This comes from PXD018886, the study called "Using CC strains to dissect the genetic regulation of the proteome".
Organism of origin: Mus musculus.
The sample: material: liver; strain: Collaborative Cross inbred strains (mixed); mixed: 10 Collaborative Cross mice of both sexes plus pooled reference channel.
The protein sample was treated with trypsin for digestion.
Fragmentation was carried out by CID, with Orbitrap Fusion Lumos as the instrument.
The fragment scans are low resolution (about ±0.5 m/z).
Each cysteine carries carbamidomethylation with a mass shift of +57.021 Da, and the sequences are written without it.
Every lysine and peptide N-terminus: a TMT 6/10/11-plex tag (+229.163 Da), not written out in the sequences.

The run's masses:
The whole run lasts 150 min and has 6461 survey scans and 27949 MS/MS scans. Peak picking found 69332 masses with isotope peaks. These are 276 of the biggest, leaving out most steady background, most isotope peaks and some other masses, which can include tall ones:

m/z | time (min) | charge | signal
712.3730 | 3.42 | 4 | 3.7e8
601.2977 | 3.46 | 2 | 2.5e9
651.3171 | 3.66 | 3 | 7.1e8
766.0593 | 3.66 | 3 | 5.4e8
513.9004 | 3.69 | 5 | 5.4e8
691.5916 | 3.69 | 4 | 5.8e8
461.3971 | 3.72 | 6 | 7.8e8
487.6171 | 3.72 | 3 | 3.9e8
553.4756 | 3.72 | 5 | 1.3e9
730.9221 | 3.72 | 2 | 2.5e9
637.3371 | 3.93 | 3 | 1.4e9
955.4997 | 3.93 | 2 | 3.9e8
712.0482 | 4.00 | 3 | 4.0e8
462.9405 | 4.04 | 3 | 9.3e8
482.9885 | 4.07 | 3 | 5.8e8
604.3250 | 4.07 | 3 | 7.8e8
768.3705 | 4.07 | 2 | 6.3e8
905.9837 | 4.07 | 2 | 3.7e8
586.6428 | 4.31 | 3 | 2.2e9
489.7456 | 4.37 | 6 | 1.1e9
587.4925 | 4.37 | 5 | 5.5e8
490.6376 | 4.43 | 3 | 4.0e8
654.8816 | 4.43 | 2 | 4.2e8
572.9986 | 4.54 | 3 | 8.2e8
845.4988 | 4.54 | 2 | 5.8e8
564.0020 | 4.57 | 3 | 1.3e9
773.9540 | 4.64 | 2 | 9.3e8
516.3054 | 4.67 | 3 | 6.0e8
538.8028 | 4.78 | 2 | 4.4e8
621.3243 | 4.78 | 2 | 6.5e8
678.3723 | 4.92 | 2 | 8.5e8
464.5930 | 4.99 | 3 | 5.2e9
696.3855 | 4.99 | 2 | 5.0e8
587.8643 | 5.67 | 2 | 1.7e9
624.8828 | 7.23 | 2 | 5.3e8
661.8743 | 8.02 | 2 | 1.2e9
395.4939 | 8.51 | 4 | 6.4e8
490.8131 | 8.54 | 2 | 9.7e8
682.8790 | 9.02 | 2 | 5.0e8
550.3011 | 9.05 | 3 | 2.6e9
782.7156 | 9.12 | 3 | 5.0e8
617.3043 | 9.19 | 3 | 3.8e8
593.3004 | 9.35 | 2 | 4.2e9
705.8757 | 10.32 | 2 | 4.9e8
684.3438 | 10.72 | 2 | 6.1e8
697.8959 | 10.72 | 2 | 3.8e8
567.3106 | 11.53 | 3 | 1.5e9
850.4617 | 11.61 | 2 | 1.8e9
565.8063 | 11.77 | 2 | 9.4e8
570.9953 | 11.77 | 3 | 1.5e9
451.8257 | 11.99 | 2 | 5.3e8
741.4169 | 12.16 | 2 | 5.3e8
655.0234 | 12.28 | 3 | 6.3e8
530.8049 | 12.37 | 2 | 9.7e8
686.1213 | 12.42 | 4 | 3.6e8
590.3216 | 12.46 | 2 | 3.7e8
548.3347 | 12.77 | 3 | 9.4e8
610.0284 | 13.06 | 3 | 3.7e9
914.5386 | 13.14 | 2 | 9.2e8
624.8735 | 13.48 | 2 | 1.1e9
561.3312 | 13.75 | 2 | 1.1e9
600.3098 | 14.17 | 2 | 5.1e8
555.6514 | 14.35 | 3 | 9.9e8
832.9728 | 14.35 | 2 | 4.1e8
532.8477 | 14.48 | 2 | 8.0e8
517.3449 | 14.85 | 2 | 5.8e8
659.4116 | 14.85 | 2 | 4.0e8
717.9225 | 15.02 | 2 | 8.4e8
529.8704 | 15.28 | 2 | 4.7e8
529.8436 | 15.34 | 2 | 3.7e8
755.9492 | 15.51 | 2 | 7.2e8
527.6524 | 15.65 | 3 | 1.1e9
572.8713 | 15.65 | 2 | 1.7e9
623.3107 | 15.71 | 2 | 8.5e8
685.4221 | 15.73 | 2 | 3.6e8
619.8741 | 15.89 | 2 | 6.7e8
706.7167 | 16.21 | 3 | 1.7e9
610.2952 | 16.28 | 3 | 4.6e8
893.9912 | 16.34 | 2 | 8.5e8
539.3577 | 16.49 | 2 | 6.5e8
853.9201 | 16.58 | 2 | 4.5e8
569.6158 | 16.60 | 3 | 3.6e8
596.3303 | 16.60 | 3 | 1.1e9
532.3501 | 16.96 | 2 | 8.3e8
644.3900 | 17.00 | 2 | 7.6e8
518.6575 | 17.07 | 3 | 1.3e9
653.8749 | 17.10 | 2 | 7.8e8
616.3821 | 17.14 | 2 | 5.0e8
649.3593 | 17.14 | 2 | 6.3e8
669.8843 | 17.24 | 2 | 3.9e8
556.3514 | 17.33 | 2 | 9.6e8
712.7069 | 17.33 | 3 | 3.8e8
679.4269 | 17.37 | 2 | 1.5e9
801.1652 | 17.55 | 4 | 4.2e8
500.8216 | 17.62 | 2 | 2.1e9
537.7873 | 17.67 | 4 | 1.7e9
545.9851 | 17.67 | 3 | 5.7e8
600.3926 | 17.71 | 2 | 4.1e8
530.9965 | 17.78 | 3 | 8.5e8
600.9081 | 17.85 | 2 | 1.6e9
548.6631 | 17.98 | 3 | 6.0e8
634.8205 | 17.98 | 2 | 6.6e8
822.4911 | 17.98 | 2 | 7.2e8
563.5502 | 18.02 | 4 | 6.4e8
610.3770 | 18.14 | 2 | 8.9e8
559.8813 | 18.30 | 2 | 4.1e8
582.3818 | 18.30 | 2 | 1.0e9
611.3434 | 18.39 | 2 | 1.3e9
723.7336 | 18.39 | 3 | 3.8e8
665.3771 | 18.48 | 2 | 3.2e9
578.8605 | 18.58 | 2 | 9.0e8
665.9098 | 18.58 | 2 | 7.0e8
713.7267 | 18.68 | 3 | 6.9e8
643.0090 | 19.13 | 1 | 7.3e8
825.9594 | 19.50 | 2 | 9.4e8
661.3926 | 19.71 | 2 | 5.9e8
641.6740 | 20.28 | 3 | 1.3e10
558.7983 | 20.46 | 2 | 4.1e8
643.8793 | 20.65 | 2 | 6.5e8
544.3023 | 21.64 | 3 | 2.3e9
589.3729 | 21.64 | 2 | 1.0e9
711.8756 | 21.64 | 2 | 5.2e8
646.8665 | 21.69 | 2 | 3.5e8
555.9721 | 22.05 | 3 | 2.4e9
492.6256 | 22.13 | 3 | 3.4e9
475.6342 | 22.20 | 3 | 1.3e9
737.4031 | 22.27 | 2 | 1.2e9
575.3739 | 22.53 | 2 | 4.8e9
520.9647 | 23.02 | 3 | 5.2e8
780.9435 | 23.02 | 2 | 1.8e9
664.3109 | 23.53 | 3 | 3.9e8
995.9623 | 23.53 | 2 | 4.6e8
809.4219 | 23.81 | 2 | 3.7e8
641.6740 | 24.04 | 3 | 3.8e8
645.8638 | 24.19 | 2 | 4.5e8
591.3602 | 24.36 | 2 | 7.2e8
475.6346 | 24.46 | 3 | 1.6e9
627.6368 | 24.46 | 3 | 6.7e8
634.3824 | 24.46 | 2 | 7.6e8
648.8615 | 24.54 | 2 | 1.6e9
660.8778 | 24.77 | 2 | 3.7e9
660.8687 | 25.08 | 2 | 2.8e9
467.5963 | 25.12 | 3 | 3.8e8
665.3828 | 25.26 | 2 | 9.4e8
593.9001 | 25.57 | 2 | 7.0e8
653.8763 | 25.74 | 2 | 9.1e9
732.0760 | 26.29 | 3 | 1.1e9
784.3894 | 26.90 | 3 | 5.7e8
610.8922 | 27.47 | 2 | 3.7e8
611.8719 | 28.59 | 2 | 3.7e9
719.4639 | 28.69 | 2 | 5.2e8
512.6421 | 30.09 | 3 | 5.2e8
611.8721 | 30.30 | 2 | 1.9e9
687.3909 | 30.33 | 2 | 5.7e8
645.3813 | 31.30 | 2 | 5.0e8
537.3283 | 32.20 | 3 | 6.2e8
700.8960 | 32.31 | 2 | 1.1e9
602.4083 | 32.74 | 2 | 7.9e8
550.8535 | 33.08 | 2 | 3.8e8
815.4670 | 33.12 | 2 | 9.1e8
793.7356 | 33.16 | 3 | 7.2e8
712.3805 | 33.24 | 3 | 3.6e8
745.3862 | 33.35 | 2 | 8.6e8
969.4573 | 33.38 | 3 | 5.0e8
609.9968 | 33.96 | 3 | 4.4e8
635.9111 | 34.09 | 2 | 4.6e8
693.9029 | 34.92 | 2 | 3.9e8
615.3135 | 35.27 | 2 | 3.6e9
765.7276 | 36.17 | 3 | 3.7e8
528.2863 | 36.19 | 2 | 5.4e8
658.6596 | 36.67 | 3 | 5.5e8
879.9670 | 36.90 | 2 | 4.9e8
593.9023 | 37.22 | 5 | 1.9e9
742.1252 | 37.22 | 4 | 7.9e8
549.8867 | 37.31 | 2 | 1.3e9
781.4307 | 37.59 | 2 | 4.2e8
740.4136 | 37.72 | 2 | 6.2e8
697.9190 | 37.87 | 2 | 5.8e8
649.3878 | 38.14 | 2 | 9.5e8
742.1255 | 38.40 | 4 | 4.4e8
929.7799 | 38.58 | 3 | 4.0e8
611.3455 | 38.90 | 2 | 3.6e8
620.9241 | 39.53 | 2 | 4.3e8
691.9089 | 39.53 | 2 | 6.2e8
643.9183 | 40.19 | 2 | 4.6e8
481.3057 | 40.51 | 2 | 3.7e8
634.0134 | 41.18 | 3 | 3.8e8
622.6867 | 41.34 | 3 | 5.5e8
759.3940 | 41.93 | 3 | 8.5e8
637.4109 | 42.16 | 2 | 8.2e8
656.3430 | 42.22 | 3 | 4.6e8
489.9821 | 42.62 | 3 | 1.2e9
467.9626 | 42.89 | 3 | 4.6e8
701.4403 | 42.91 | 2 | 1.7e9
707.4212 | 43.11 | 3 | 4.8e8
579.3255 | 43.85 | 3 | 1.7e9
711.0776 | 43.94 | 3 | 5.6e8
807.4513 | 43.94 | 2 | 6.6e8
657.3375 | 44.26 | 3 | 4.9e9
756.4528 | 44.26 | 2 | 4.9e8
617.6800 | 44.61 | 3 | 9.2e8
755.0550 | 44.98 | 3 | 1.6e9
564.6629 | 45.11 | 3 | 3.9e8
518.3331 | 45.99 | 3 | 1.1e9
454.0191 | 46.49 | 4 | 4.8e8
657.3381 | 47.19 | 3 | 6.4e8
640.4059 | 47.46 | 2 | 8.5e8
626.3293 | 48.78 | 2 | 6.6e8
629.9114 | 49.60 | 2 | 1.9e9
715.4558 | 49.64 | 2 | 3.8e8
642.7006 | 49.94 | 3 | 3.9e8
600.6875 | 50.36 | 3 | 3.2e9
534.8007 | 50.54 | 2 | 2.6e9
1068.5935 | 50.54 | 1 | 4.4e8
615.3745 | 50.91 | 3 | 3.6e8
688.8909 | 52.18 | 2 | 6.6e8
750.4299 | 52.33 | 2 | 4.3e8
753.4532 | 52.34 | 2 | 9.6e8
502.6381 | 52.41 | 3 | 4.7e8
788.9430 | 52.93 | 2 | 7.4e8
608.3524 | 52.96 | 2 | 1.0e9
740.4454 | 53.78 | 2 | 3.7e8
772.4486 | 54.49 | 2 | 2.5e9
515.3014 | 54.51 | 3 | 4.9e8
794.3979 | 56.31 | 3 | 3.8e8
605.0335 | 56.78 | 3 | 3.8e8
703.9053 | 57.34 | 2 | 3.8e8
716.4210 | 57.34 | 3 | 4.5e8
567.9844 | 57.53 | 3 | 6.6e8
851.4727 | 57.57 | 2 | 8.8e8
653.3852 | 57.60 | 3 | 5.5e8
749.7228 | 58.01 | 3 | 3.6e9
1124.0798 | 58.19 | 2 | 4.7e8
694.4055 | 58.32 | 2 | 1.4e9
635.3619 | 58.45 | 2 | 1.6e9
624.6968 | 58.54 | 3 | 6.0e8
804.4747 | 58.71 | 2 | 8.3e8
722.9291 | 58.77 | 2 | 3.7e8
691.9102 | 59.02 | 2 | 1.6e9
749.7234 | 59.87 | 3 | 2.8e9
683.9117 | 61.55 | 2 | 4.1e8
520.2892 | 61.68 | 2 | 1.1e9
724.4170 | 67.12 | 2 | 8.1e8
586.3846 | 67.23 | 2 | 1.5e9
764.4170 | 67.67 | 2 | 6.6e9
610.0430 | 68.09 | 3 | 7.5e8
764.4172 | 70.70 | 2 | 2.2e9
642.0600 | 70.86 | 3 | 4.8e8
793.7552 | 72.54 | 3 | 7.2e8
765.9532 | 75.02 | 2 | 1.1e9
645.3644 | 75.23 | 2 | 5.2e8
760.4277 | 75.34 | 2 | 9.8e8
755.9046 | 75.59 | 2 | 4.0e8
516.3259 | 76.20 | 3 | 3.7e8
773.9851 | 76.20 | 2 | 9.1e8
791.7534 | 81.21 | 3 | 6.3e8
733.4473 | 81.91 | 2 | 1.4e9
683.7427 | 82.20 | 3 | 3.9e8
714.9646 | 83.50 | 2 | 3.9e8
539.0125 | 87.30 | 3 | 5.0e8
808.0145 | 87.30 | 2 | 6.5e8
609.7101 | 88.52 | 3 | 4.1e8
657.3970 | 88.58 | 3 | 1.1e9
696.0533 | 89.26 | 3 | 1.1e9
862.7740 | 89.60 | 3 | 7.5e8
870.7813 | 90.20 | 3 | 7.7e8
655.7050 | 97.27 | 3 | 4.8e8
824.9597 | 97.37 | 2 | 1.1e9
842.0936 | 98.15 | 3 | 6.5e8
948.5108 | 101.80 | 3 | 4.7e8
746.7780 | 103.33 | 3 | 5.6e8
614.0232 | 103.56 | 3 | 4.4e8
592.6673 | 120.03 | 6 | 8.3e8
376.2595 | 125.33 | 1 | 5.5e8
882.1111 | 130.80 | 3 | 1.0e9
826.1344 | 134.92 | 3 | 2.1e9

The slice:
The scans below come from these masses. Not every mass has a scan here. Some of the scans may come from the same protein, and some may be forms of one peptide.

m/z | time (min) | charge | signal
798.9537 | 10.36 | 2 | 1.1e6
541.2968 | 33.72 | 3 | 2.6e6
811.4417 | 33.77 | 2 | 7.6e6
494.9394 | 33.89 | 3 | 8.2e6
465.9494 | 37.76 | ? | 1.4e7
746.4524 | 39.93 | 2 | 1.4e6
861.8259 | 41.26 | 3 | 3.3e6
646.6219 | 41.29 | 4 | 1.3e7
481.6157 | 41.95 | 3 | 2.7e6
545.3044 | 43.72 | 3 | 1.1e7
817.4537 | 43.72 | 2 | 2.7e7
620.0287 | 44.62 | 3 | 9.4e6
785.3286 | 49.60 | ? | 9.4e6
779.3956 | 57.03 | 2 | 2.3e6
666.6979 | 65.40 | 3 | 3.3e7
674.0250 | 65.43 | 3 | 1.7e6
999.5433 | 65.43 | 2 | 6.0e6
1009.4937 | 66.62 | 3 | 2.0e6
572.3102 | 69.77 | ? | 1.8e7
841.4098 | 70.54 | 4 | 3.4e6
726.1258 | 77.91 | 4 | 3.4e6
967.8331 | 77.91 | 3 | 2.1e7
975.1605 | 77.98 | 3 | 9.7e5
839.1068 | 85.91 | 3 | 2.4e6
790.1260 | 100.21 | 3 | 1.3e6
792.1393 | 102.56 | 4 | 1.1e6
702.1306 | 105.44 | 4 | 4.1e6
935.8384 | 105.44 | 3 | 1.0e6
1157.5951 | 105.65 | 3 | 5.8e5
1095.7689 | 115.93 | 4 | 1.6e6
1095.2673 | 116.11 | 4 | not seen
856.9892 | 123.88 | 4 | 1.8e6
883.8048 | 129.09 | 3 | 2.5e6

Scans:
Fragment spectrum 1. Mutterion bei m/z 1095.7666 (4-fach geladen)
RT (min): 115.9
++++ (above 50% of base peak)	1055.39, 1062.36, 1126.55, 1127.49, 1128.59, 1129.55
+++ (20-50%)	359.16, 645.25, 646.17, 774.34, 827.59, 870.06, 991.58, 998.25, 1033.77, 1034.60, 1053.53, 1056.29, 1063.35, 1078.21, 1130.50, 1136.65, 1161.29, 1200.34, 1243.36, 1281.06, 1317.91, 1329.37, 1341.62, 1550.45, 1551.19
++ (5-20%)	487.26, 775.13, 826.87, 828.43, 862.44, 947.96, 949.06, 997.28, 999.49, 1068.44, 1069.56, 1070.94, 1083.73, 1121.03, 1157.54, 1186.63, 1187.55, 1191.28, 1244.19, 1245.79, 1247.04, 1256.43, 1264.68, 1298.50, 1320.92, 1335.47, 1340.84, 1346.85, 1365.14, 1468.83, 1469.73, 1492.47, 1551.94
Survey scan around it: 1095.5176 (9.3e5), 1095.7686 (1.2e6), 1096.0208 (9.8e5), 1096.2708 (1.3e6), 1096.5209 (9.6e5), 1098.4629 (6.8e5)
Assignments:
| m/z | ion |
|---|---|
| 359.16 | y3 |
| 487.26 | y4 |
| 645.25 | y6 |
| 774.34 | y7 |
| 826.87 | b12++ |
| 947.96 | y19++ |
| 1033.77 | y21++ |
| 1053.53 | y22-H2O++ |
| 1062.36 | y22++ |
| 1126.55 | b7 |
| 1128.59 | b17++ |
| 1200.34 | y24++ |
| 1243.36 | b20++ |
| 1264.68 | y25++ |
| 1365.14 | b22++ |
| 1550.45 | b26++ |
Top hit: M(ox)YTDIQEPMLNAAQEQFGGN(deam)PFASLVSSSSSAEGTQPSR picked at isotope +1
Reliability: 0.30
Other possibilities: M(ox)YTDIQEPMLNAAQ(deam)EQFGGNPFASLVSSSSSAEGTQPSR picked at isotope +1 (0.20); M(ox)YTDIQEPMLN(deam)AAQEQFGGNPFASLVSSSSSAEGTQPSR picked at isotope +1 (0.10); M(ox)YTDIQEPMLNAAQEQFGGNPFASLVSSSSSAEGTQPSR picked at isotope +2 (0.10)
Either deamidation, or the instrument picked a heavier isotope.

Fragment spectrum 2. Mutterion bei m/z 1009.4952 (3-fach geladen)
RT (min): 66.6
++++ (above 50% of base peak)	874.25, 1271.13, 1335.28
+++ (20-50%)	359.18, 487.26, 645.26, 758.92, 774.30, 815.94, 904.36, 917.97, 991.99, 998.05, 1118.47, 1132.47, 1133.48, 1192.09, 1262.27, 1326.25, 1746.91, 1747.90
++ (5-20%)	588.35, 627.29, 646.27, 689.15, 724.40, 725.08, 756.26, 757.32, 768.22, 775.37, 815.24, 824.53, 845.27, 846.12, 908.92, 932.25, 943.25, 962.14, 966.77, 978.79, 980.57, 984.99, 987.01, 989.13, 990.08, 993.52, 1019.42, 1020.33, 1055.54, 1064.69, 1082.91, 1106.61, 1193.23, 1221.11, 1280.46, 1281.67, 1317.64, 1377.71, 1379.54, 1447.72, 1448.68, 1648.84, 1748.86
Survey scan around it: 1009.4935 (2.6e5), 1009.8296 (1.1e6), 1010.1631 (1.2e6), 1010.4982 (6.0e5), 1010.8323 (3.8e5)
Assignments:
| m/z | ion |
|---|---|
| 359.18 | y3 |
| 487.26 | y4 |
| 588.35 | y5 |
| 627.29 | y6-H2O |
| 645.26 | y6 |
| 646.27 | y6 13C |
| 724.40 | b12++ |
| 756.26 | y7-H2O |
| 757.32 | b5 |
| 774.30 | y7 |
| 775.37 | y7 13C |
| 824.53 | b14++ |
| 845.27 | y8 |
| 846.12 | y8 13C |
| 874.25 | b15++ |
| 904.36 | b6 |
| 917.97 | b16++ |
| 932.25 | y9 |
| 1019.42 | y10 |
| 1020.33 | y10 13C |
| 1132.47 | b9 |
| 1133.48 | b9 13C |
| 1280.46 | y13 |
| 1379.54 | y14 |
| 1447.72 | b12 |
| 1746.91 | b15 |
Top hit: AAQEQFGGNPFASLVSSSSSAEGTQPSR
Reliability: 0.99
Other possibilities: none found

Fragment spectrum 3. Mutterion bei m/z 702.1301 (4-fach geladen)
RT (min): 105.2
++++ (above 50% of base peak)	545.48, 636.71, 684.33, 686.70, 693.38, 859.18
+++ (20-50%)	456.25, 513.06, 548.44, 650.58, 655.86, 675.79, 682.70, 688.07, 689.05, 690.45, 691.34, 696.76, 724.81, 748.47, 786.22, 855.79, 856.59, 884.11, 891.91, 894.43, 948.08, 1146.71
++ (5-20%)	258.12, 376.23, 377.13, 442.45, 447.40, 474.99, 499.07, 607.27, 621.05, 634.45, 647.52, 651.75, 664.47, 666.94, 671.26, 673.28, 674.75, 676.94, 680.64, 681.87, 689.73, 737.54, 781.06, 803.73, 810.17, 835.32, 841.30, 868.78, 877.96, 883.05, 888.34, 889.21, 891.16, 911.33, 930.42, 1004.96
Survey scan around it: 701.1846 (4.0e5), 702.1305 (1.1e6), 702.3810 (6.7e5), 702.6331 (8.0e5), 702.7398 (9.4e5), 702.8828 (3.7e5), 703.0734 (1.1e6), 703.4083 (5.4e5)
Assignments:
| m/z | ion |
|---|---|
| 258.12 | b2++ |
| 456.25 | b5++ |
| 513.06 | b6++ |
| 545.48 | y9++ or y4-H2O |
| 548.44 | b7++ |
| 634.45 | y5 |
| 655.86 | b9++ |
| 666.94 | y11++ |
| 686.70 | b15+++ |
| 724.81 | b16+++ |
| 737.54 | b10++ |
| 748.47 | y12++ |
| 835.32 | b19+++ |
| 855.79 | y14++ |
| 859.18 | b12++ |
| 891.91 | y15++ |
| 894.43 | b13++ or b5-NH3 |
| 911.33 | b5 |
| 948.08 | y16++ |
| 1004.96 | y17++ |
Top hit: REPWLLASQYQDAIRDALFQR
Reliability: 0.99
Other possibilities: none found

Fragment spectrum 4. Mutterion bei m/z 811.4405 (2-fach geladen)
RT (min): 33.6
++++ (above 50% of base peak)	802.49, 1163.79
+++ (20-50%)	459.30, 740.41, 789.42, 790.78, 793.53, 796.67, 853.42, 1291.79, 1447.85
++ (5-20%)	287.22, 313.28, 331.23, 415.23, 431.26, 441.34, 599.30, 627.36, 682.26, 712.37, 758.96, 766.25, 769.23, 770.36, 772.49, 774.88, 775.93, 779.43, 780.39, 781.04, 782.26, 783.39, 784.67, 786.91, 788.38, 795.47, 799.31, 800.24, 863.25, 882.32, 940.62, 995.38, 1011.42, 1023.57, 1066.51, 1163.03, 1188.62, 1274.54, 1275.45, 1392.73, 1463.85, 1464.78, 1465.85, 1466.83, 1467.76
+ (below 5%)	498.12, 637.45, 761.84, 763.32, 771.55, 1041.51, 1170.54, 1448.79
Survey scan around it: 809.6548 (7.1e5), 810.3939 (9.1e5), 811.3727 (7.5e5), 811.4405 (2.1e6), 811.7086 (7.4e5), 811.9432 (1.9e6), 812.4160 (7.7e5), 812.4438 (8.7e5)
Assignments:
| m/z | ion |
|---|---|
| 331.23 | b1 |
| 431.26 | a2 |
| 441.34 | b2-H2O |
| 459.30 | b2 |
| 599.30 | a4 |
| 627.36 | b4 |
| 682.26 | y6 |
| 712.37 | a5 |
| 740.41 | b5 |
| 769.23 | y7 |
| 770.36 | y7 13C |
| 802.49 | p-H2O++ |
| 853.42 | b6 |
| 882.32 | y8 |
| 940.62 | b7 |
| 995.38 | y9 |
| 1023.57 | b8-H2O |
| 1041.51 | b8 |
| 1066.51 | y10 |
| 1163.79 | y11 |
| 1170.54 | b9-H2O |
| 1188.62 | b9 |
| 1274.54 | y12-NH3 |
| 1275.45 | y12-NH3 13C |
| 1291.79 | y12 |
| 1447.85 | b12 |
| 1448.79 | b12 13C |
Top hit: TQPALLSTFSGDR
Reliability: 0.99
Other possibilities: none found

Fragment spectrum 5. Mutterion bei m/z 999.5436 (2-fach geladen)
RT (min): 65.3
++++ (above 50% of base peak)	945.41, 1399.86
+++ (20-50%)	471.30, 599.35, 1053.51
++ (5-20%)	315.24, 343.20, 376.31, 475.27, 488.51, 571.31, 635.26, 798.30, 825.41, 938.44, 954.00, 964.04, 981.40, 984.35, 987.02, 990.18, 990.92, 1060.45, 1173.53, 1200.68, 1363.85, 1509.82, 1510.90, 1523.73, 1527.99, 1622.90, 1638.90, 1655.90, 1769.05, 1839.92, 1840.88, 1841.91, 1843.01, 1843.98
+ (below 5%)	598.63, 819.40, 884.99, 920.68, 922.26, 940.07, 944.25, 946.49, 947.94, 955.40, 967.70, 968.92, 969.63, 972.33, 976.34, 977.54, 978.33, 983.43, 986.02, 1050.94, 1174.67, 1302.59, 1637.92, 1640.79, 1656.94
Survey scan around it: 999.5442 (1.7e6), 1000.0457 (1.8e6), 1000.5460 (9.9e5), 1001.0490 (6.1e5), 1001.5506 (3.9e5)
Assignments:
| m/z | ion |
|---|---|
| 315.24 | a1 |
| 343.20 | b1 |
| 376.31 | y1 |
| 471.30 | b2 |
| 475.27 | y2 |
| 571.31 | a3 |
| 599.35 | b3 |
| 635.26 | y3 |
| 798.30 | y4 |
| 819.40 | y11-H2O++ |
| 825.41 | b5 |
| 920.68 | b6-H2O |
| 938.44 | b6 |
| 945.41 | y5 |
| 946.49 | y5 13C |
| 1053.51 | b7 |
| 1060.45 | y6 |
| 1173.53 | y7 |
| 1174.67 | y7 13C |
| 1200.68 | b8 |
| 1302.59 | y8 |
| 1363.85 | b9 |
| 1399.86 | y9 |
| 1509.82 | y10-H2O |
| 1523.73 | b10 |
| 1527.99 | y10 |
| 1622.90 | b11 |
| 1637.92 | y11-H2O |
| 1638.90 | y11-NH3 |
| 1655.90 | y11 |
| 1656.94 | y11 13C |
Top hit: IQQPELDFYCVK
Reliability: 0.99
Other possibilities: none found

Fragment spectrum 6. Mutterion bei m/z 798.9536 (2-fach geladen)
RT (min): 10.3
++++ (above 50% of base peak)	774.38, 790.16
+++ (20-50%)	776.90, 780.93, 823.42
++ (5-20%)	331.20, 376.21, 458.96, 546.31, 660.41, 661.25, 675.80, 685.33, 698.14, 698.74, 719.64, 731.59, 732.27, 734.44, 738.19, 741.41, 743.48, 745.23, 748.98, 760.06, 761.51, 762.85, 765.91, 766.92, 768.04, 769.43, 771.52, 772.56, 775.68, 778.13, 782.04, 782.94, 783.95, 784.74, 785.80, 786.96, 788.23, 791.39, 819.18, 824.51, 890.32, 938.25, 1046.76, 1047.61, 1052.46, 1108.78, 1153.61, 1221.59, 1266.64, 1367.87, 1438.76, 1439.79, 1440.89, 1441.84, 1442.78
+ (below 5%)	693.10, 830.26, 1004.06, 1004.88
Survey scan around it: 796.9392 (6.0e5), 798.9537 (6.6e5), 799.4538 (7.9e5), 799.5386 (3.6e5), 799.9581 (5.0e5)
Assignments:
| m/z | ion |
|---|---|
| 331.20 | b1 |
| 376.21 | y1 |
| 546.31 | y3 |
| 660.41 | y4 |
| 774.38 | b5 |
| 790.16 | p-H2O++ |
| 823.42 | y5 |
| 824.51 | y5 13C |
| 1052.46 | y7 |
| 1153.61 | y8 |
| 1221.59 | b9 |
| 1266.64 | y9 |
Top hit: TLTNDYNGLK
Reliability: 0.99
Other possibilities: none found

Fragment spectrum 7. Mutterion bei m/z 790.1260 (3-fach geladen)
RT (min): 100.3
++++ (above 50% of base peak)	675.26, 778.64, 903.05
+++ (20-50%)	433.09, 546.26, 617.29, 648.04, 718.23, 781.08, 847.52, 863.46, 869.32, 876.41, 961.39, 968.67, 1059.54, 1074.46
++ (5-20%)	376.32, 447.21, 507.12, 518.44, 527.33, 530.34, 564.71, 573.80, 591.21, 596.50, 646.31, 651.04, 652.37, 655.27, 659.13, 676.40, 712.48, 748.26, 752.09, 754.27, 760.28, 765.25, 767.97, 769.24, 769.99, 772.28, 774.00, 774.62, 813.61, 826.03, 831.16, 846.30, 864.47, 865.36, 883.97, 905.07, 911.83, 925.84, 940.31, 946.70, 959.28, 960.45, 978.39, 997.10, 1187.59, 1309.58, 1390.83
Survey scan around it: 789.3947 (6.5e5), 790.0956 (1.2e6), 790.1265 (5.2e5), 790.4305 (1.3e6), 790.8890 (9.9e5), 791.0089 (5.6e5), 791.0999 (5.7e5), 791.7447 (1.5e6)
Assignments:
| m/z | ion |
|---|---|
| 376.32 | y1 |
| 433.09 | y2 |
| 530.34 | y8++ or b7++ |
| 573.80 | b8++ |
| 646.31 | b9-H2O++ or y10-H2O++ |
| 655.27 | y10++ or b9++ |
| 748.26 | y12++ |
| 760.28 | b11-NH3++ |
| 968.67 | b15++ |
| 997.10 | b16++ |
| 1059.54 | b7 or y8 |
| 1309.58 | y10 or b9 |
Top hit: VFLRQ(deam)QGSYILTVEAGK
Reliability: 0.25
Other possibilities: VFLRQQ(deam)GSYILTVEAGK (0.20); VFLR(cit)QQGSYILTVEAGK (0.05)
The fragments leave the site open.

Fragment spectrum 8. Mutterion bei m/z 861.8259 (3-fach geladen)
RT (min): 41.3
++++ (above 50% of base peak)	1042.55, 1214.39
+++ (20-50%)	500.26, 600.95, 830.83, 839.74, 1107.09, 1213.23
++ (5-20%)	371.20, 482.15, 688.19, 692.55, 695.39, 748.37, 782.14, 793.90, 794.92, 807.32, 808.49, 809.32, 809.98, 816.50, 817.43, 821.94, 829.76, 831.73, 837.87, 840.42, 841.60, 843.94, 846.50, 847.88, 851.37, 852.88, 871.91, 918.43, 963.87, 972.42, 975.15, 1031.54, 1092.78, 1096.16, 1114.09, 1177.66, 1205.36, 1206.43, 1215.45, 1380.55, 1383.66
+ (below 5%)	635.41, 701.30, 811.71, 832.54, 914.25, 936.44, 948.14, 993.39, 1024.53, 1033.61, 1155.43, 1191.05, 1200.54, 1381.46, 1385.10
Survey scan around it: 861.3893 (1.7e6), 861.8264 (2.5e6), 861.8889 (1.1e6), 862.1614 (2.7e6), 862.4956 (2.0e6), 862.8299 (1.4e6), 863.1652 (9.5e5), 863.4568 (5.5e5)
Assignments:
| m/z | ion |
|---|---|
| 371.20 | y3 |
| 482.15 | y4-H2O |
| 500.26 | y4 |
| 600.95 | y8++ |
| 635.41 | b3 |
| 692.55 | b7++ |
| 695.39 | b11+++ |
| 748.37 | b4 |
| 918.43 | y11++ |
| 972.42 | y6 |
| 975.15 | y12++ |
| 1031.54 | y13++ |
| 1042.55 | b11++ |
| 1096.16 | y14++ |
| 1107.09 | b12++ |
| 1200.54 | y8 |
| 1205.36 | b14++ |
| 1383.66 | b7 |
Top hit: YELIKYDVEKDEPVR
Reliability: 0.99
Other possibilities: none found

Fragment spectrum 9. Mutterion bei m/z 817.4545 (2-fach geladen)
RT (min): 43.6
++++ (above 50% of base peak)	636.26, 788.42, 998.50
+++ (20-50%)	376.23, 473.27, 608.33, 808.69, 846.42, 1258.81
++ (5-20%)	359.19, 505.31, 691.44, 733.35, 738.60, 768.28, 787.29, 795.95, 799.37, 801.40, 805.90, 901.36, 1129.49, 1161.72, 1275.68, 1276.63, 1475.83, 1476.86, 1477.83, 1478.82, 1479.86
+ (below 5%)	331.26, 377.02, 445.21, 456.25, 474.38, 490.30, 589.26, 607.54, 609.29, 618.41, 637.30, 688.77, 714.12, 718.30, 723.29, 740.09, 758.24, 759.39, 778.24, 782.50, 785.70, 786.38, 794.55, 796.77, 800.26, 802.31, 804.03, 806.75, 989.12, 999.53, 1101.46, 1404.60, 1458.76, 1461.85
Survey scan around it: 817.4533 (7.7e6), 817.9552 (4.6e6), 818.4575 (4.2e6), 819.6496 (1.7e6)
Assignments:
| m/z | ion |
|---|---|
| 331.26 | a1 |
| 359.19 | b1 |
| 376.23 | y1 |
| 445.21 | a2 |
| 456.25 | b2-NH3 |
| 473.27 | b2 |
| 474.38 | b2 13C |
| 505.31 | y2 |
| 608.33 | a3 |
| 618.41 | b3-H2O |
| 636.26 | b3 |
| 637.30 | b3 13C |
| 691.44 | y3 |
| 733.35 | b4 |
| 788.42 | y4 |
| 808.69 | p-H2O++ |
| 846.42 | b5 |
| 998.50 | y6 |
| 999.53 | y6 13C |
| 1129.49 | b7 |
| 1161.72 | y7 |
| 1275.68 | y8 |
| 1276.63 | y8 13C |
Top hit: ENYPLPWEK
Reliability: 0.99
Other possibilities: none found

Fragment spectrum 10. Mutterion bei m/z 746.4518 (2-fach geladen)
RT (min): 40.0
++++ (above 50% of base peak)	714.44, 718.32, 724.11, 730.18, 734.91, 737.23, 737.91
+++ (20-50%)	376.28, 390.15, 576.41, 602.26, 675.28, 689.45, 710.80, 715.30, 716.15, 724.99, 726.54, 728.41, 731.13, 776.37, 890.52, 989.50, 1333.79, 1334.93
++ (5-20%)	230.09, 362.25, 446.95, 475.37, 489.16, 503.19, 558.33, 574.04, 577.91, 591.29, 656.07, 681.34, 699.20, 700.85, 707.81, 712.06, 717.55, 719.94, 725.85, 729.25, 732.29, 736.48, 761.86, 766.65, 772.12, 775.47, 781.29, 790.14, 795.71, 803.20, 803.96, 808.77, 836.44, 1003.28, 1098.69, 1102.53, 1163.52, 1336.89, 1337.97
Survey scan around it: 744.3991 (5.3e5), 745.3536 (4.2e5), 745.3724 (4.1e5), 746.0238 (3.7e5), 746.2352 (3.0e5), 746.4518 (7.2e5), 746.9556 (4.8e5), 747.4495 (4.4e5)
Assignments:
| m/z | ion |
|---|---|
| 362.25 | a1 |
| 376.28 | y1 |
| 390.15 | b1 |
| 475.37 | a2 |
| 489.16 | y2 |
| 503.19 | b2 |
| 558.33 | y3-H2O |
| 576.41 | y3 |
| 602.26 | b3 |
| 689.45 | y4 |
| 716.15 | b4 |
| 737.23 | p-H2O++ |
| 776.37 | y5 |
| 803.20 | b5 |
| 890.52 | y6 |
| 989.50 | y7 |
| 1098.69 | b8-H2O |
| 1102.53 | y8 |
Top hit: CIVNSISLK
Reliability: 0.99
Other possibilities: none found

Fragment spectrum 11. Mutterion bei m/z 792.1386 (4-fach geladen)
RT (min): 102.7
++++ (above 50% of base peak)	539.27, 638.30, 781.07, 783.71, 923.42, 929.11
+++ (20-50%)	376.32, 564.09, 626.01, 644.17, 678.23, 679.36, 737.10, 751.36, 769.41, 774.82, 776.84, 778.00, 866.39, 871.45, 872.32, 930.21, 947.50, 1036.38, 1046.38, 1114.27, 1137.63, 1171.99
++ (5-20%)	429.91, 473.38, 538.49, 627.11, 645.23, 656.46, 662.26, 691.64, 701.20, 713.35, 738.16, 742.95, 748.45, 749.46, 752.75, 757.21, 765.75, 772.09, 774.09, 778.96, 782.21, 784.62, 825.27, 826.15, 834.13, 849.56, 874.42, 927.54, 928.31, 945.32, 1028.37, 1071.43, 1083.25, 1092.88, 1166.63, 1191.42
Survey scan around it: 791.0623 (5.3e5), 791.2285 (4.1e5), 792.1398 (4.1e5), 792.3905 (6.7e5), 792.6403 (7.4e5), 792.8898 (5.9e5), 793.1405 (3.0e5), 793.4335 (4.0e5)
Assignments:
| m/z | ion |
|---|---|
| 678.23 | b4 |
| 737.10 | y5 |
| 738.16 | y5 13C |
| 749.46 | y11++ |
| 781.07 | y19+++ |
| 825.27 | b5 |
| 871.45 | y13++ |
| 928.31 | y14++ |
| 1114.27 | y18++ |
Top hit: GDIYFNSGDLLMIDRENFVYFHDR
Reliability: 0.90
Other possibilities: none found

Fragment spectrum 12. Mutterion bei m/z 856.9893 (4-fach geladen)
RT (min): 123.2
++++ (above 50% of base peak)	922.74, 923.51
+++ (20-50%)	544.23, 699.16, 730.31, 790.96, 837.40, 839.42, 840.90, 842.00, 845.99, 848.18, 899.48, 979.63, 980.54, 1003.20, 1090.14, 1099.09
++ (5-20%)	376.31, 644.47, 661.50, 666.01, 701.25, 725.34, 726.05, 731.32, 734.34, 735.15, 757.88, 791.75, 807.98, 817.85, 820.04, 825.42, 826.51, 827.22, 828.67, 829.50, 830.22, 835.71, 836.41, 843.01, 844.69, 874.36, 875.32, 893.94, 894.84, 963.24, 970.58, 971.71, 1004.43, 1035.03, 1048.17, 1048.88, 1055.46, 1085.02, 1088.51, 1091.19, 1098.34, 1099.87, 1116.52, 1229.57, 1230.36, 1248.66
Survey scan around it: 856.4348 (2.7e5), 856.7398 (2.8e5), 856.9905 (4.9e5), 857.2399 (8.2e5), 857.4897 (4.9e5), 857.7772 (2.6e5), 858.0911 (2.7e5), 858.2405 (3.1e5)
Assignments:
| m/z | ion |
|---|---|
| 376.31 | y1 |
| 644.47 | y7++ or a4 |
| 699.16 | y14+++ |
| 730.31 | y4 |
| 790.96 | b12++ |
| 874.36 | b6 |
| 899.48 | b20+++ |
| 923.51 | y12++ |
| 979.63 | y13++ |
| 1048.17 | y14++ |
| 1116.52 | b8 |
| 1229.57 | b9 |
Top hit: EVITSDELLTHLGNCLLSIKPQEK
Reliability: 0.99
Other possibilities: none found

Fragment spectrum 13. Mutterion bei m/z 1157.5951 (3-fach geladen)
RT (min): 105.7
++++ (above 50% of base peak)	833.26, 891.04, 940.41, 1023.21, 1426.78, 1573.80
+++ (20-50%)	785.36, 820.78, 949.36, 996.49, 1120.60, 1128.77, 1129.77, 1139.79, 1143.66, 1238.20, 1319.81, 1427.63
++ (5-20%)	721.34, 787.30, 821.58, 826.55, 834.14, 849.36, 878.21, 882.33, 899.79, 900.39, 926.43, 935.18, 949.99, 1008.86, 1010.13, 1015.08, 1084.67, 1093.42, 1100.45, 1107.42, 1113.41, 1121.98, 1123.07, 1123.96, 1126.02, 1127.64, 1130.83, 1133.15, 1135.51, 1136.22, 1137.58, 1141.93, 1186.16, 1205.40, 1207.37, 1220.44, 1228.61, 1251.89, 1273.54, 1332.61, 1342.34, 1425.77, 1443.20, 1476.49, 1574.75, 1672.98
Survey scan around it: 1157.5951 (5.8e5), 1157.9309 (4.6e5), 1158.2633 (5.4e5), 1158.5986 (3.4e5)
Assignments:
| m/z | ion |
|---|---|
| 849.36 | b13++ |
| 891.04 | b14-H2O++ |
| 949.99 | b15++ |
| 996.49 | y6 |
| 1023.21 | b16++ |
| 1143.66 | y7 |
| 1238.20 | b20++ |
| 1319.81 | b21++ |
| 1426.78 | y10 |
| 1427.63 | y10 13C |
| 1573.80 | y11 |
| 1574.75 | y11 13C |
| 1672.98 | y12 |
Top hit: ELILEHQDAYQAGTVFPDAFYPSICK
Reliability: 0.90
Other possibilities: none found

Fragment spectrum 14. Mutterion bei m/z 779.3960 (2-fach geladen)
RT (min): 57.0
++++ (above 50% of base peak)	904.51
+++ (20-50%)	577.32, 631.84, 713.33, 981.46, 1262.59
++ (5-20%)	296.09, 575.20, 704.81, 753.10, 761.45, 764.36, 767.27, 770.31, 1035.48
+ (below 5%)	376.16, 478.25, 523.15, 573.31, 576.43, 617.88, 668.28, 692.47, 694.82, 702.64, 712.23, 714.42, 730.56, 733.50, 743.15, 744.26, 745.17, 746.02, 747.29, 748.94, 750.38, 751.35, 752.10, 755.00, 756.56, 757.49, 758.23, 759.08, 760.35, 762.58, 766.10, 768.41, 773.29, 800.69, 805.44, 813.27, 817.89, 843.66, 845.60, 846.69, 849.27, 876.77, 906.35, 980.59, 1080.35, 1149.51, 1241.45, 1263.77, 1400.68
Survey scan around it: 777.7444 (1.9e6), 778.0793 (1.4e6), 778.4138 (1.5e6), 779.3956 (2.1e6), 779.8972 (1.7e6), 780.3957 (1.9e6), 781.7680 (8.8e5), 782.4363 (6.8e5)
Assignments:
| m/z | ion |
|---|---|
| 296.09 | y2 |
| 478.25 | b2 |
| 523.15 | y4 |
| 577.32 | b3 |
| 770.31 | p-H2O++ |
| 805.44 | b5 |
| 906.35 | b6 |
| 981.46 | y8 |
| 1035.48 | b7 |
| 1149.51 | b8 |
| 1262.59 | b9 |
| 1263.77 | b9 13C |
Top hit: TFVPMTENIYN
Reliability: 0.99
Other possibilities: none found

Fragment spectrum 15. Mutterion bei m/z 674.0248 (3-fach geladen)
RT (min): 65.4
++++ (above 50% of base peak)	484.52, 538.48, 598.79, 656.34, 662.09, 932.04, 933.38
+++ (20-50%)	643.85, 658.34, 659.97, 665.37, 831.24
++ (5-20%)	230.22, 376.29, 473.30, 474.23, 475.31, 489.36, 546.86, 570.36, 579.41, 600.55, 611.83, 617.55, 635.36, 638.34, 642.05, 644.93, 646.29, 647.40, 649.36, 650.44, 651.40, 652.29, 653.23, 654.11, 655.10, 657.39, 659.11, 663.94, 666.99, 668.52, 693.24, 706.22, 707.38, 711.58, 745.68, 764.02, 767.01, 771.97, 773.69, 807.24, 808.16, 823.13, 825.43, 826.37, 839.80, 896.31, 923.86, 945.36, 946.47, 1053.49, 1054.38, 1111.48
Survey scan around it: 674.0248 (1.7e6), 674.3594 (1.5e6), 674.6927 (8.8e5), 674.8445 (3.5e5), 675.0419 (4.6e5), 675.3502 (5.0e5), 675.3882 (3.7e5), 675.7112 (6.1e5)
Compared with scan 5, the neutral mass is about 21.98 Da heavier. Recurring here: scan 5's b5, y1, y3 and y5.
Assignments:
| m/z | ion |
|---|---|
| 376.29 | y1 |
| 473.30 | y5++ |
| 538.48 | b7++ |
| 598.79 | y7++ |
| 611.83 | b8++ |
| 635.36 | y3 |
| 693.24 | b9++ |
| 711.58 | y9++ |
| 773.69 | b10++ |
| 823.13 | b11++ |
| 825.43 | b5 |
| 826.37 | b5 13C |
| 839.80 | y11++ |
| 945.36 | y5 |
Top hit: IQQPELDFYCVK, carrying a sodium ion in place of a proton (+21.982 Da) at an undetermined site
Reliability: 0.90
Other possibilities: none found

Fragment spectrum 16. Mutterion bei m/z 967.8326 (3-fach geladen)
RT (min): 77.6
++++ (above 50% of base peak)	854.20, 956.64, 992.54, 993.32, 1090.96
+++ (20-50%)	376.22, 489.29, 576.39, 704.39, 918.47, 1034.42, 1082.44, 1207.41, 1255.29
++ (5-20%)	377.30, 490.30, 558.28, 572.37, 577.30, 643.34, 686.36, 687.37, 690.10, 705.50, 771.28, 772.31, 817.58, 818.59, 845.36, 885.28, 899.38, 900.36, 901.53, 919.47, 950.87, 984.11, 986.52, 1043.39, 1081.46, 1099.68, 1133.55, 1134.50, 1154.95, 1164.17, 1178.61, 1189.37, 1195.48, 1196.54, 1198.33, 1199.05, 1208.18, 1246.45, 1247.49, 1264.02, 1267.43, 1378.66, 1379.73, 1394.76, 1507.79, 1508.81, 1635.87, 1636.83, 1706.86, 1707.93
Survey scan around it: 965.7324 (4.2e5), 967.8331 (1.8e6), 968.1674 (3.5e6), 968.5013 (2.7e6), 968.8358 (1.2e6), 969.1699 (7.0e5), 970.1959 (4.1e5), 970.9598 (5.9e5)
Assignments:
| m/z | ion |
|---|---|
| 376.22 | y1 |
| 377.30 | y1 13C |
| 489.29 | y2 |
| 490.30 | y2 13C |
| 558.28 | y3-H2O |
| 572.37 | b3 |
| 576.39 | y3 |
| 577.30 | y3 13C |
| 643.34 | b4 |
| 686.36 | y4-H2O |
| 687.37 | y4-NH3 |
| 690.10 | b10++ |
| 704.39 | y4 |
| 705.50 | y4 13C |
| 771.28 | b5 |
| 772.31 | b5 13C |
| 817.58 | y5 |
| 854.20 | b13++ |
| 885.28 | y13++ |
| 899.38 | b6 |
| 900.36 | b6 13C |
| 918.47 | y6 |
| 919.47 | y6 13C |
| 986.52 | b7 |
| 992.54 | b15++ |
| 1034.42 | b16-H2O++ |
| 1043.39 | b16++ |
| 1081.46 | y7 |
| 1090.96 | b17-H2O++ |
| 1099.68 | b17++ |
| 1133.55 | b8 |
| 1134.50 | b8 13C |
| 1178.61 | y8-NH3 |
| 1207.41 | b19++ |
| 1247.49 | b9 |
| 1264.02 | b20++ |
| 1378.66 | b10 |
| 1379.73 | b10 13C |
| 1394.76 | y10 |
| 1507.79 | b11 |
| 1635.87 | b12 |
| 1636.83 | y12-H2O |
| 1706.86 | b13 |
| 1707.93 | b13 13C |
Top hit: DNLAQQSFNMEQANYTIQSLK
Reliability: 0.99
Other possibilities: none found

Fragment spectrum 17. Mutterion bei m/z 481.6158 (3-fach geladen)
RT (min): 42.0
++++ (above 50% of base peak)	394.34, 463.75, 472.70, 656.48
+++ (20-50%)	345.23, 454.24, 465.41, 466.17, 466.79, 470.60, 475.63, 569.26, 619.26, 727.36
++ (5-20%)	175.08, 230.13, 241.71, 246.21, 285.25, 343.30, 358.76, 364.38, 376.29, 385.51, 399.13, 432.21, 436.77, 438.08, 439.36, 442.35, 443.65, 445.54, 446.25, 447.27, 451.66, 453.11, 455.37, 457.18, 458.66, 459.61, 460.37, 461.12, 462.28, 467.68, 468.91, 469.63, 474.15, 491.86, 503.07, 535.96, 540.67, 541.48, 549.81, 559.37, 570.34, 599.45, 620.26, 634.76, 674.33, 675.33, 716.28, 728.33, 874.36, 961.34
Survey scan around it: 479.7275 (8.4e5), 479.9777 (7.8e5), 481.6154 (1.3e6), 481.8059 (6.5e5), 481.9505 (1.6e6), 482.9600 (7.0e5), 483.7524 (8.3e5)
Assignments:
| m/z | ion |
|---|---|
| 175.08 | y1 |
| 241.71 | y4++ |
| 246.21 | y2 |
| 285.25 | y5++ |
| 345.23 | y3 |
| 358.76 | y6++ |
| 364.38 | b5++ |
| 394.34 | y7++ |
| 438.08 | b6++ |
| 442.35 | b2 |
| 451.66 | y8++ |
| 475.63 | p-H2O+++ |
| 541.48 | b3 |
| 549.81 | b8++ |
| 569.26 | y5 |
| 570.34 | y5 13C |
| 599.45 | b9++ |
| 634.76 | b10++ |
| 656.48 | b4 |
| 716.28 | y6 |
| 727.36 | b5 |
| 728.33 | b5 13C |
| 874.36 | b6 |
Top hit: VLVDAFSHVAR
Reliability: 0.99
Other possibilities: none found

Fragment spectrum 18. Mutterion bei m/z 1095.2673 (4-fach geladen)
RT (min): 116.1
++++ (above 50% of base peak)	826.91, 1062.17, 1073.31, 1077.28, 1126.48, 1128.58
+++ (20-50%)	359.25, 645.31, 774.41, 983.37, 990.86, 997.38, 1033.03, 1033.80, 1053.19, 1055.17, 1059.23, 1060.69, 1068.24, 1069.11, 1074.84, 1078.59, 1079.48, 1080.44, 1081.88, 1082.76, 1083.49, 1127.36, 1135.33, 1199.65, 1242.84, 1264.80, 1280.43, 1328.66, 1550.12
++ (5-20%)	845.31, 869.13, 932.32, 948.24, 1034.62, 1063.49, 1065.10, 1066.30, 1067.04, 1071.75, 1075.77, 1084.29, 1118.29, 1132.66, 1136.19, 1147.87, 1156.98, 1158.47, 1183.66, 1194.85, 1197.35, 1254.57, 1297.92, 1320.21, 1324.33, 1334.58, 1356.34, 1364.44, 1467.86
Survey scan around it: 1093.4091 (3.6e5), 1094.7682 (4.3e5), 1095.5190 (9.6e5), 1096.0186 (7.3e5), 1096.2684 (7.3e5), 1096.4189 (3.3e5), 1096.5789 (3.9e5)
Compared with scan 2, this peptide measures about 1351.58 Da heavier. Shared peaks include that scan's y3, y6, y7, y8, y9 and y13. Shifted by that mass, divided by the ion's charge: that scan's b15++ to 1550.12 (b26++ here).
Assignments:
| m/z | ion |
|---|---|
| 359.25 | y3 |
| 645.31 | y6 |
| 774.41 | y7 |
| 826.91 | b12++ |
| 845.31 | y8 |
| 932.32 | y9 |
| 948.24 | y19++ |
| 997.38 | b6 |
| 1053.19 | y22-H2O++ |
| 1055.17 | b16++ |
| 1062.17 | y22++ |
| 1126.48 | b7 |
| 1127.36 | b7 13C |
| 1128.58 | b17++ |
| 1199.65 | y24++ |
| 1242.84 | b20++ |
| 1280.43 | y13 |
| 1467.86 | b10 |
| 1550.12 | b26++ |
Top hit: M(ox)YTDIQEPMLNAAQEQFGGNPFASLVSSSSSAEGTQPSR
Reliability: 0.90
Other possibilities: none found

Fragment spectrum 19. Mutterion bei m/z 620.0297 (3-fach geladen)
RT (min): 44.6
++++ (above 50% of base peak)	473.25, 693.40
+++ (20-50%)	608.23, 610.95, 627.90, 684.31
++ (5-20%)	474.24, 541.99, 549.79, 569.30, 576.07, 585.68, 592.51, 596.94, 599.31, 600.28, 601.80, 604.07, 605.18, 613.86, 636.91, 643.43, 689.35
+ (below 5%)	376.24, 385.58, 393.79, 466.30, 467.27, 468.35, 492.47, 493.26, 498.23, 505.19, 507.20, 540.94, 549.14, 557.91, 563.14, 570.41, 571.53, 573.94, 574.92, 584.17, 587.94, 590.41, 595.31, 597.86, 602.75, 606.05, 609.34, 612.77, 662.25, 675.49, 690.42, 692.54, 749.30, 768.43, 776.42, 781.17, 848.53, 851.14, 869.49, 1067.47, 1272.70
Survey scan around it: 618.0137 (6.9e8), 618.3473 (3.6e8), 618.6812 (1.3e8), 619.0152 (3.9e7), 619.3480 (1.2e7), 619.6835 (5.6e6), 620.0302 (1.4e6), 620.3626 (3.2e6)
Assignments:
| m/z | ion |
|---|---|
| 376.24 | y1 |
| 473.25 | y2 |
| 599.31 | b9-H2O++ |
| 605.18 | b3 |
| 606.05 | b3 13C |
| 608.23 | b9++ |
| 636.91 | b10++ |
| 643.43 | y4 |
| 684.31 | y11++ or b11-H2O++ |
| 693.40 | b11++ |
| 768.43 | b4 |
| 869.49 | b5 |
| 1272.70 | b10 |
Top hit: VYIYTSGTTGLPK
Reliability: 0.99
Other possibilities: none found

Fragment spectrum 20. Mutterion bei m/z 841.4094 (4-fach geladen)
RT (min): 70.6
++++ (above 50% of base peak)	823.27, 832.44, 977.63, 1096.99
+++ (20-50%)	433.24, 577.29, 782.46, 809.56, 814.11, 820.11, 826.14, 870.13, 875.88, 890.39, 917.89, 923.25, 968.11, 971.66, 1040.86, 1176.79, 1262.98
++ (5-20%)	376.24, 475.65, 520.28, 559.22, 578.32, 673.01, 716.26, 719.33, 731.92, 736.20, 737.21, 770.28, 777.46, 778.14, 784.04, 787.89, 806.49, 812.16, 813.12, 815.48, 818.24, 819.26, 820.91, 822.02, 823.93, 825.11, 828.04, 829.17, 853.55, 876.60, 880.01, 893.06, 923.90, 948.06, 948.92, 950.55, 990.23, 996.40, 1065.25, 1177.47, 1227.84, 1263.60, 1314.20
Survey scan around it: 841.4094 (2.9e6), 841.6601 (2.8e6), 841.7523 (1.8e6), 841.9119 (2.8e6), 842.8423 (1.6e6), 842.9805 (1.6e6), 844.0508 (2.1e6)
Assignments:
| m/z | ion |
|---|---|
| 376.24 | y1 |
| 433.24 | y2 |
| 520.28 | y3 |
| 577.29 | y4 |
| 578.32 | y4 13C |
| 719.33 | y5-H2O |
| 737.21 | y5 |
| 890.39 | b6 |
| 1096.99 | b17++ |
| 1177.47 | b18++ |
| 1262.98 | b20++ |
Top hit: SVLTMEPVSFENEHSYLCTATCGSGK
Reliability: 0.90
Other possibilities: none found

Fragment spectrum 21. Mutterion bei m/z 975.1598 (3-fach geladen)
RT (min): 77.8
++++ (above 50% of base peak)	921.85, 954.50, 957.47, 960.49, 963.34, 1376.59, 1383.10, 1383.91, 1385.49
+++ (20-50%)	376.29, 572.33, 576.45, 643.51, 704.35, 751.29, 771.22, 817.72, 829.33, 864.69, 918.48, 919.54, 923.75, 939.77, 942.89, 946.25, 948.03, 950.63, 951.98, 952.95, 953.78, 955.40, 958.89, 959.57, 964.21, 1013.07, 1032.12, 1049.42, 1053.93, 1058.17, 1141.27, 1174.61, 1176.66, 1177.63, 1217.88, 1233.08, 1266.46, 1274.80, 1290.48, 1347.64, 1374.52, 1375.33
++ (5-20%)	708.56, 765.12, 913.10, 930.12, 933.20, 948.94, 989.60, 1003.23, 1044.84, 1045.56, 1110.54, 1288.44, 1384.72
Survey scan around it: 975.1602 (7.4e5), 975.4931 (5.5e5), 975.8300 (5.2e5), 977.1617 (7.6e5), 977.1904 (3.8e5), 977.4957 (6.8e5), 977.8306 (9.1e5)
Assignments: -
Top hit: not identified

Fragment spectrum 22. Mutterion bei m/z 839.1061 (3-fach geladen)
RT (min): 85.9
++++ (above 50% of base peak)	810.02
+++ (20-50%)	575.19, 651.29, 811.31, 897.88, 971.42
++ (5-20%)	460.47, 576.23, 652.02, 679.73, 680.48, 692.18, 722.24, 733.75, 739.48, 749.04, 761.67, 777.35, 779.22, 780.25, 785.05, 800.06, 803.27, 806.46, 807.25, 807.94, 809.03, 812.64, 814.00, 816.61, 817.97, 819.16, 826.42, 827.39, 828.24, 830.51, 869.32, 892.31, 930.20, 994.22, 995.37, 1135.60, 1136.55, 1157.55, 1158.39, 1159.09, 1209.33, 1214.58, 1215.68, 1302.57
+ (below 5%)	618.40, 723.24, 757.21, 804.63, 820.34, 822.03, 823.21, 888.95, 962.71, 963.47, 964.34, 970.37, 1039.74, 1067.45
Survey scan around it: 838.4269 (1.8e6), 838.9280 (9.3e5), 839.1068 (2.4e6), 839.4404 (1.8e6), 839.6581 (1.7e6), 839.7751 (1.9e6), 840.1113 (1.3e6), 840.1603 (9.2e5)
Assignments:
| m/z | ion |
|---|---|
| 575.19 | y5 |
| 576.23 | y5 13C |
| 651.29 | y13++ |
| 679.73 | y14++ |
| 722.24 | y6 |
| 723.24 | y6 13C |
| 739.48 | b5 |
| 777.35 | b14++ |
| 779.22 | y7 |
| 780.25 | y7 13C |
| 812.64 | b15++ |
| 826.42 | b6 |
| 869.32 | b16++ |
| 892.31 | y8 |
| 897.88 | b17++ |
| 963.47 | y9 |
| 971.42 | b18++ |
| 1157.55 | b9 |
| 1158.39 | b9 13C |
| 1214.58 | b10 |
Top hit: GPLELSPAYGPPGSALGFPESSR
Reliability: 0.90
Other possibilities: none found

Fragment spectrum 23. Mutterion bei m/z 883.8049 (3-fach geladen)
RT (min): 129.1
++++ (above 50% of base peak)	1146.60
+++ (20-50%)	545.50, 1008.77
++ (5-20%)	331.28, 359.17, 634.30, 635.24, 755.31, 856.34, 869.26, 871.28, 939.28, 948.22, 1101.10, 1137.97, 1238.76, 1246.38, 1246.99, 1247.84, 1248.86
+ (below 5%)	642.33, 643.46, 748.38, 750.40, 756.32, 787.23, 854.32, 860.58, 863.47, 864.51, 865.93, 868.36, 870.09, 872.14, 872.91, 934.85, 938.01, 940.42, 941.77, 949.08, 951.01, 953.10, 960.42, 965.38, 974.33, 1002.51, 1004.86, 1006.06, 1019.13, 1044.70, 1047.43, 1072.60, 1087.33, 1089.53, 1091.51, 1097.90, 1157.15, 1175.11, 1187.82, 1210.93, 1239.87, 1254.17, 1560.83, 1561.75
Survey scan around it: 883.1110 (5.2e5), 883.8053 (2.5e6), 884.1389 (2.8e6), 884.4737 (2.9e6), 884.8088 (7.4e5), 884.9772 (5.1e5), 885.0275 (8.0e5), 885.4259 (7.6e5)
Compared with scan 3, this peptide measures about 156.10 Da lighter. Shared peaks include scan 3's y5, y12++ and y16++. Moved by the same mass: that scan's b5 to 755.31 (b4 here).
Assignments:
| m/z | ion |
|---|---|
| 359.17 | b1 |
| 545.50 | y9++ |
| 634.30 | y5 |
| 635.24 | y5 13C |
| 642.33 | b3 |
| 748.38 | y12++ |
| 755.31 | b4 |
| 756.32 | b4 13C |
| 856.34 | y14++ |
| 868.36 | b5 |
| 948.22 | y16++ |
| 951.01 | b14++ |
| 1008.77 | b15++ |
| 1089.53 | y9 |
| 1560.83 | b11 |
Top hit: EPWLLASQYQDAIRDALFQR
Reliability: 0.99
Other possibilities: none found

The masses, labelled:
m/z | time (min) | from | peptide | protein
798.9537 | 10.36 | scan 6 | TLTNDYNGLK | Kifc3
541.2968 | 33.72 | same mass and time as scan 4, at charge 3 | TQPALLSTFSGDR | Gpld1
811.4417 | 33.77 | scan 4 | TQPALLSTFSGDR | Gpld1
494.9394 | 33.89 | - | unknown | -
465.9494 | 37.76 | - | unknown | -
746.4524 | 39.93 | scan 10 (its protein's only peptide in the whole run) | CIVNSISLK | Mtr (rests on one peptide)
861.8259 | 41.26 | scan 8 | YELIKYDVEKDEPVR | Slc27a2
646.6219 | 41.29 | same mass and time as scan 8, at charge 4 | YELIKYDVEKDEPVR | Slc27a2
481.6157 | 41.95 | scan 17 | VLVDAFSHVAR | Rprd1b
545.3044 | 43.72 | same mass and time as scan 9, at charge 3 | ENYPLPWEK | Gpld1
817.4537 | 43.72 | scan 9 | ENYPLPWEK | Gpld1
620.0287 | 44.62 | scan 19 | VYIYTSGTTGLPK | Slc27a2
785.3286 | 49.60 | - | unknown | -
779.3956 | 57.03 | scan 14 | TFVPMTENIYN | Slc27a2
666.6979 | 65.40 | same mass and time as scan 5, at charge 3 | IQQPELDFYCVK | Mindy1
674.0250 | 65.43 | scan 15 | IQQPELDFYCVK with a sodium ion in place of a proton (+21.982 Da); the site is not settled | Mindy1
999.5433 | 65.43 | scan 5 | IQQPELDFYCVK | Mindy1
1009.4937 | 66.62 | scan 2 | AAQEQFGGNPFASLVSSSSSAEGTQPSR | Ubqln1
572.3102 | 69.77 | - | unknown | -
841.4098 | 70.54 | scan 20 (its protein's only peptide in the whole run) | SVLTMEPVSFENEHSYLCTATCGSGK | Vcam1 (rests on one peptide)
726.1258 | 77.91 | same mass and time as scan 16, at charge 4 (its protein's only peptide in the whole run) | DNLAQQSFNMEQANYTIQSLK | Chmp5 (rests on one peptide)
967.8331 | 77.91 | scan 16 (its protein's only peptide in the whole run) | DNLAQQSFNMEQANYTIQSLK | Chmp5 (rests on one peptide)
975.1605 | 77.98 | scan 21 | unknown | -
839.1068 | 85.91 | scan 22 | GPLELSPAYGPPGSALGFPESSR | Sec16a
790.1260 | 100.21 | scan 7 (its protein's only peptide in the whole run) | VFLRQ(deam)QGSYILTVEAGK (only a guess) | Syne1, if the peptide is right (rests on one peptide)
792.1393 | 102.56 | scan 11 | GDIYFNSGDLLMIDRENFVYFHDR | Slc27a2
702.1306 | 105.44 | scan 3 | REPWLLASQYQDAIRDALFQR | Ganab
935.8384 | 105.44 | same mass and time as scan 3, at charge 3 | REPWLLASQYQDAIRDALFQR | Ganab
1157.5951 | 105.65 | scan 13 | ELILEHQDAYQAGTVFPDAFYPSICK | Gpld1
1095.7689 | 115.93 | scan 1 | M(ox)YTDIQEPMLNAAQEQFGGN(deam)PFASLVSSSSSAEGTQPSR picked at isotope +1 (only a guess) | Ubqln1, if the peptide is right
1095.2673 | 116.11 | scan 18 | M(ox)YTDIQEPMLNAAQEQFGGNPFASLVSSSSSAEGTQPSR | Ubqln1
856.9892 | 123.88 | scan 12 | EVITSDELLTHLGNCLLSIKPQEK | Mindy1
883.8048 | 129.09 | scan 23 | EPWLLASQYQDAIRDALFQR | Ganab

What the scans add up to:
- Scans 2 and 18: 2 peptides of Ubiquilin-1 (Ubqln1, Q8R317). These scans cover residues 266-304 of its 582 residues. Scan 1 may belong here too.
- Scans 3 and 23: 2 peptides of Neutral alpha-glucosidase AB (Ganab, Q8BHN3). These scans cover residues 684-704 of its 944 residues.
- Scans 4, 9 and 13: 3 peptides of Phosphatidylinositol-glycan-specific phospholipase D (Gpld1, Q8VCU2). These scans cover residues 51-76, 102-110 and 703-715 of its 842 residues.
- Scans 5, 12 and 15: 2 peptides of Ubiquitin carboxyl-terminal hydrolase MINDY-1 (Mindy1, Q76LS9). These scans cover residues 106-117 and 159-182 of its 468 residues.
- Scans 8, 11, 14 and 19: 4 peptides of Long-chain fatty acid transport protein 2 (Slc27a2, O35488). These scans cover residues 221-233, 394-408, 457-480 and 601-611 of its 620 residues.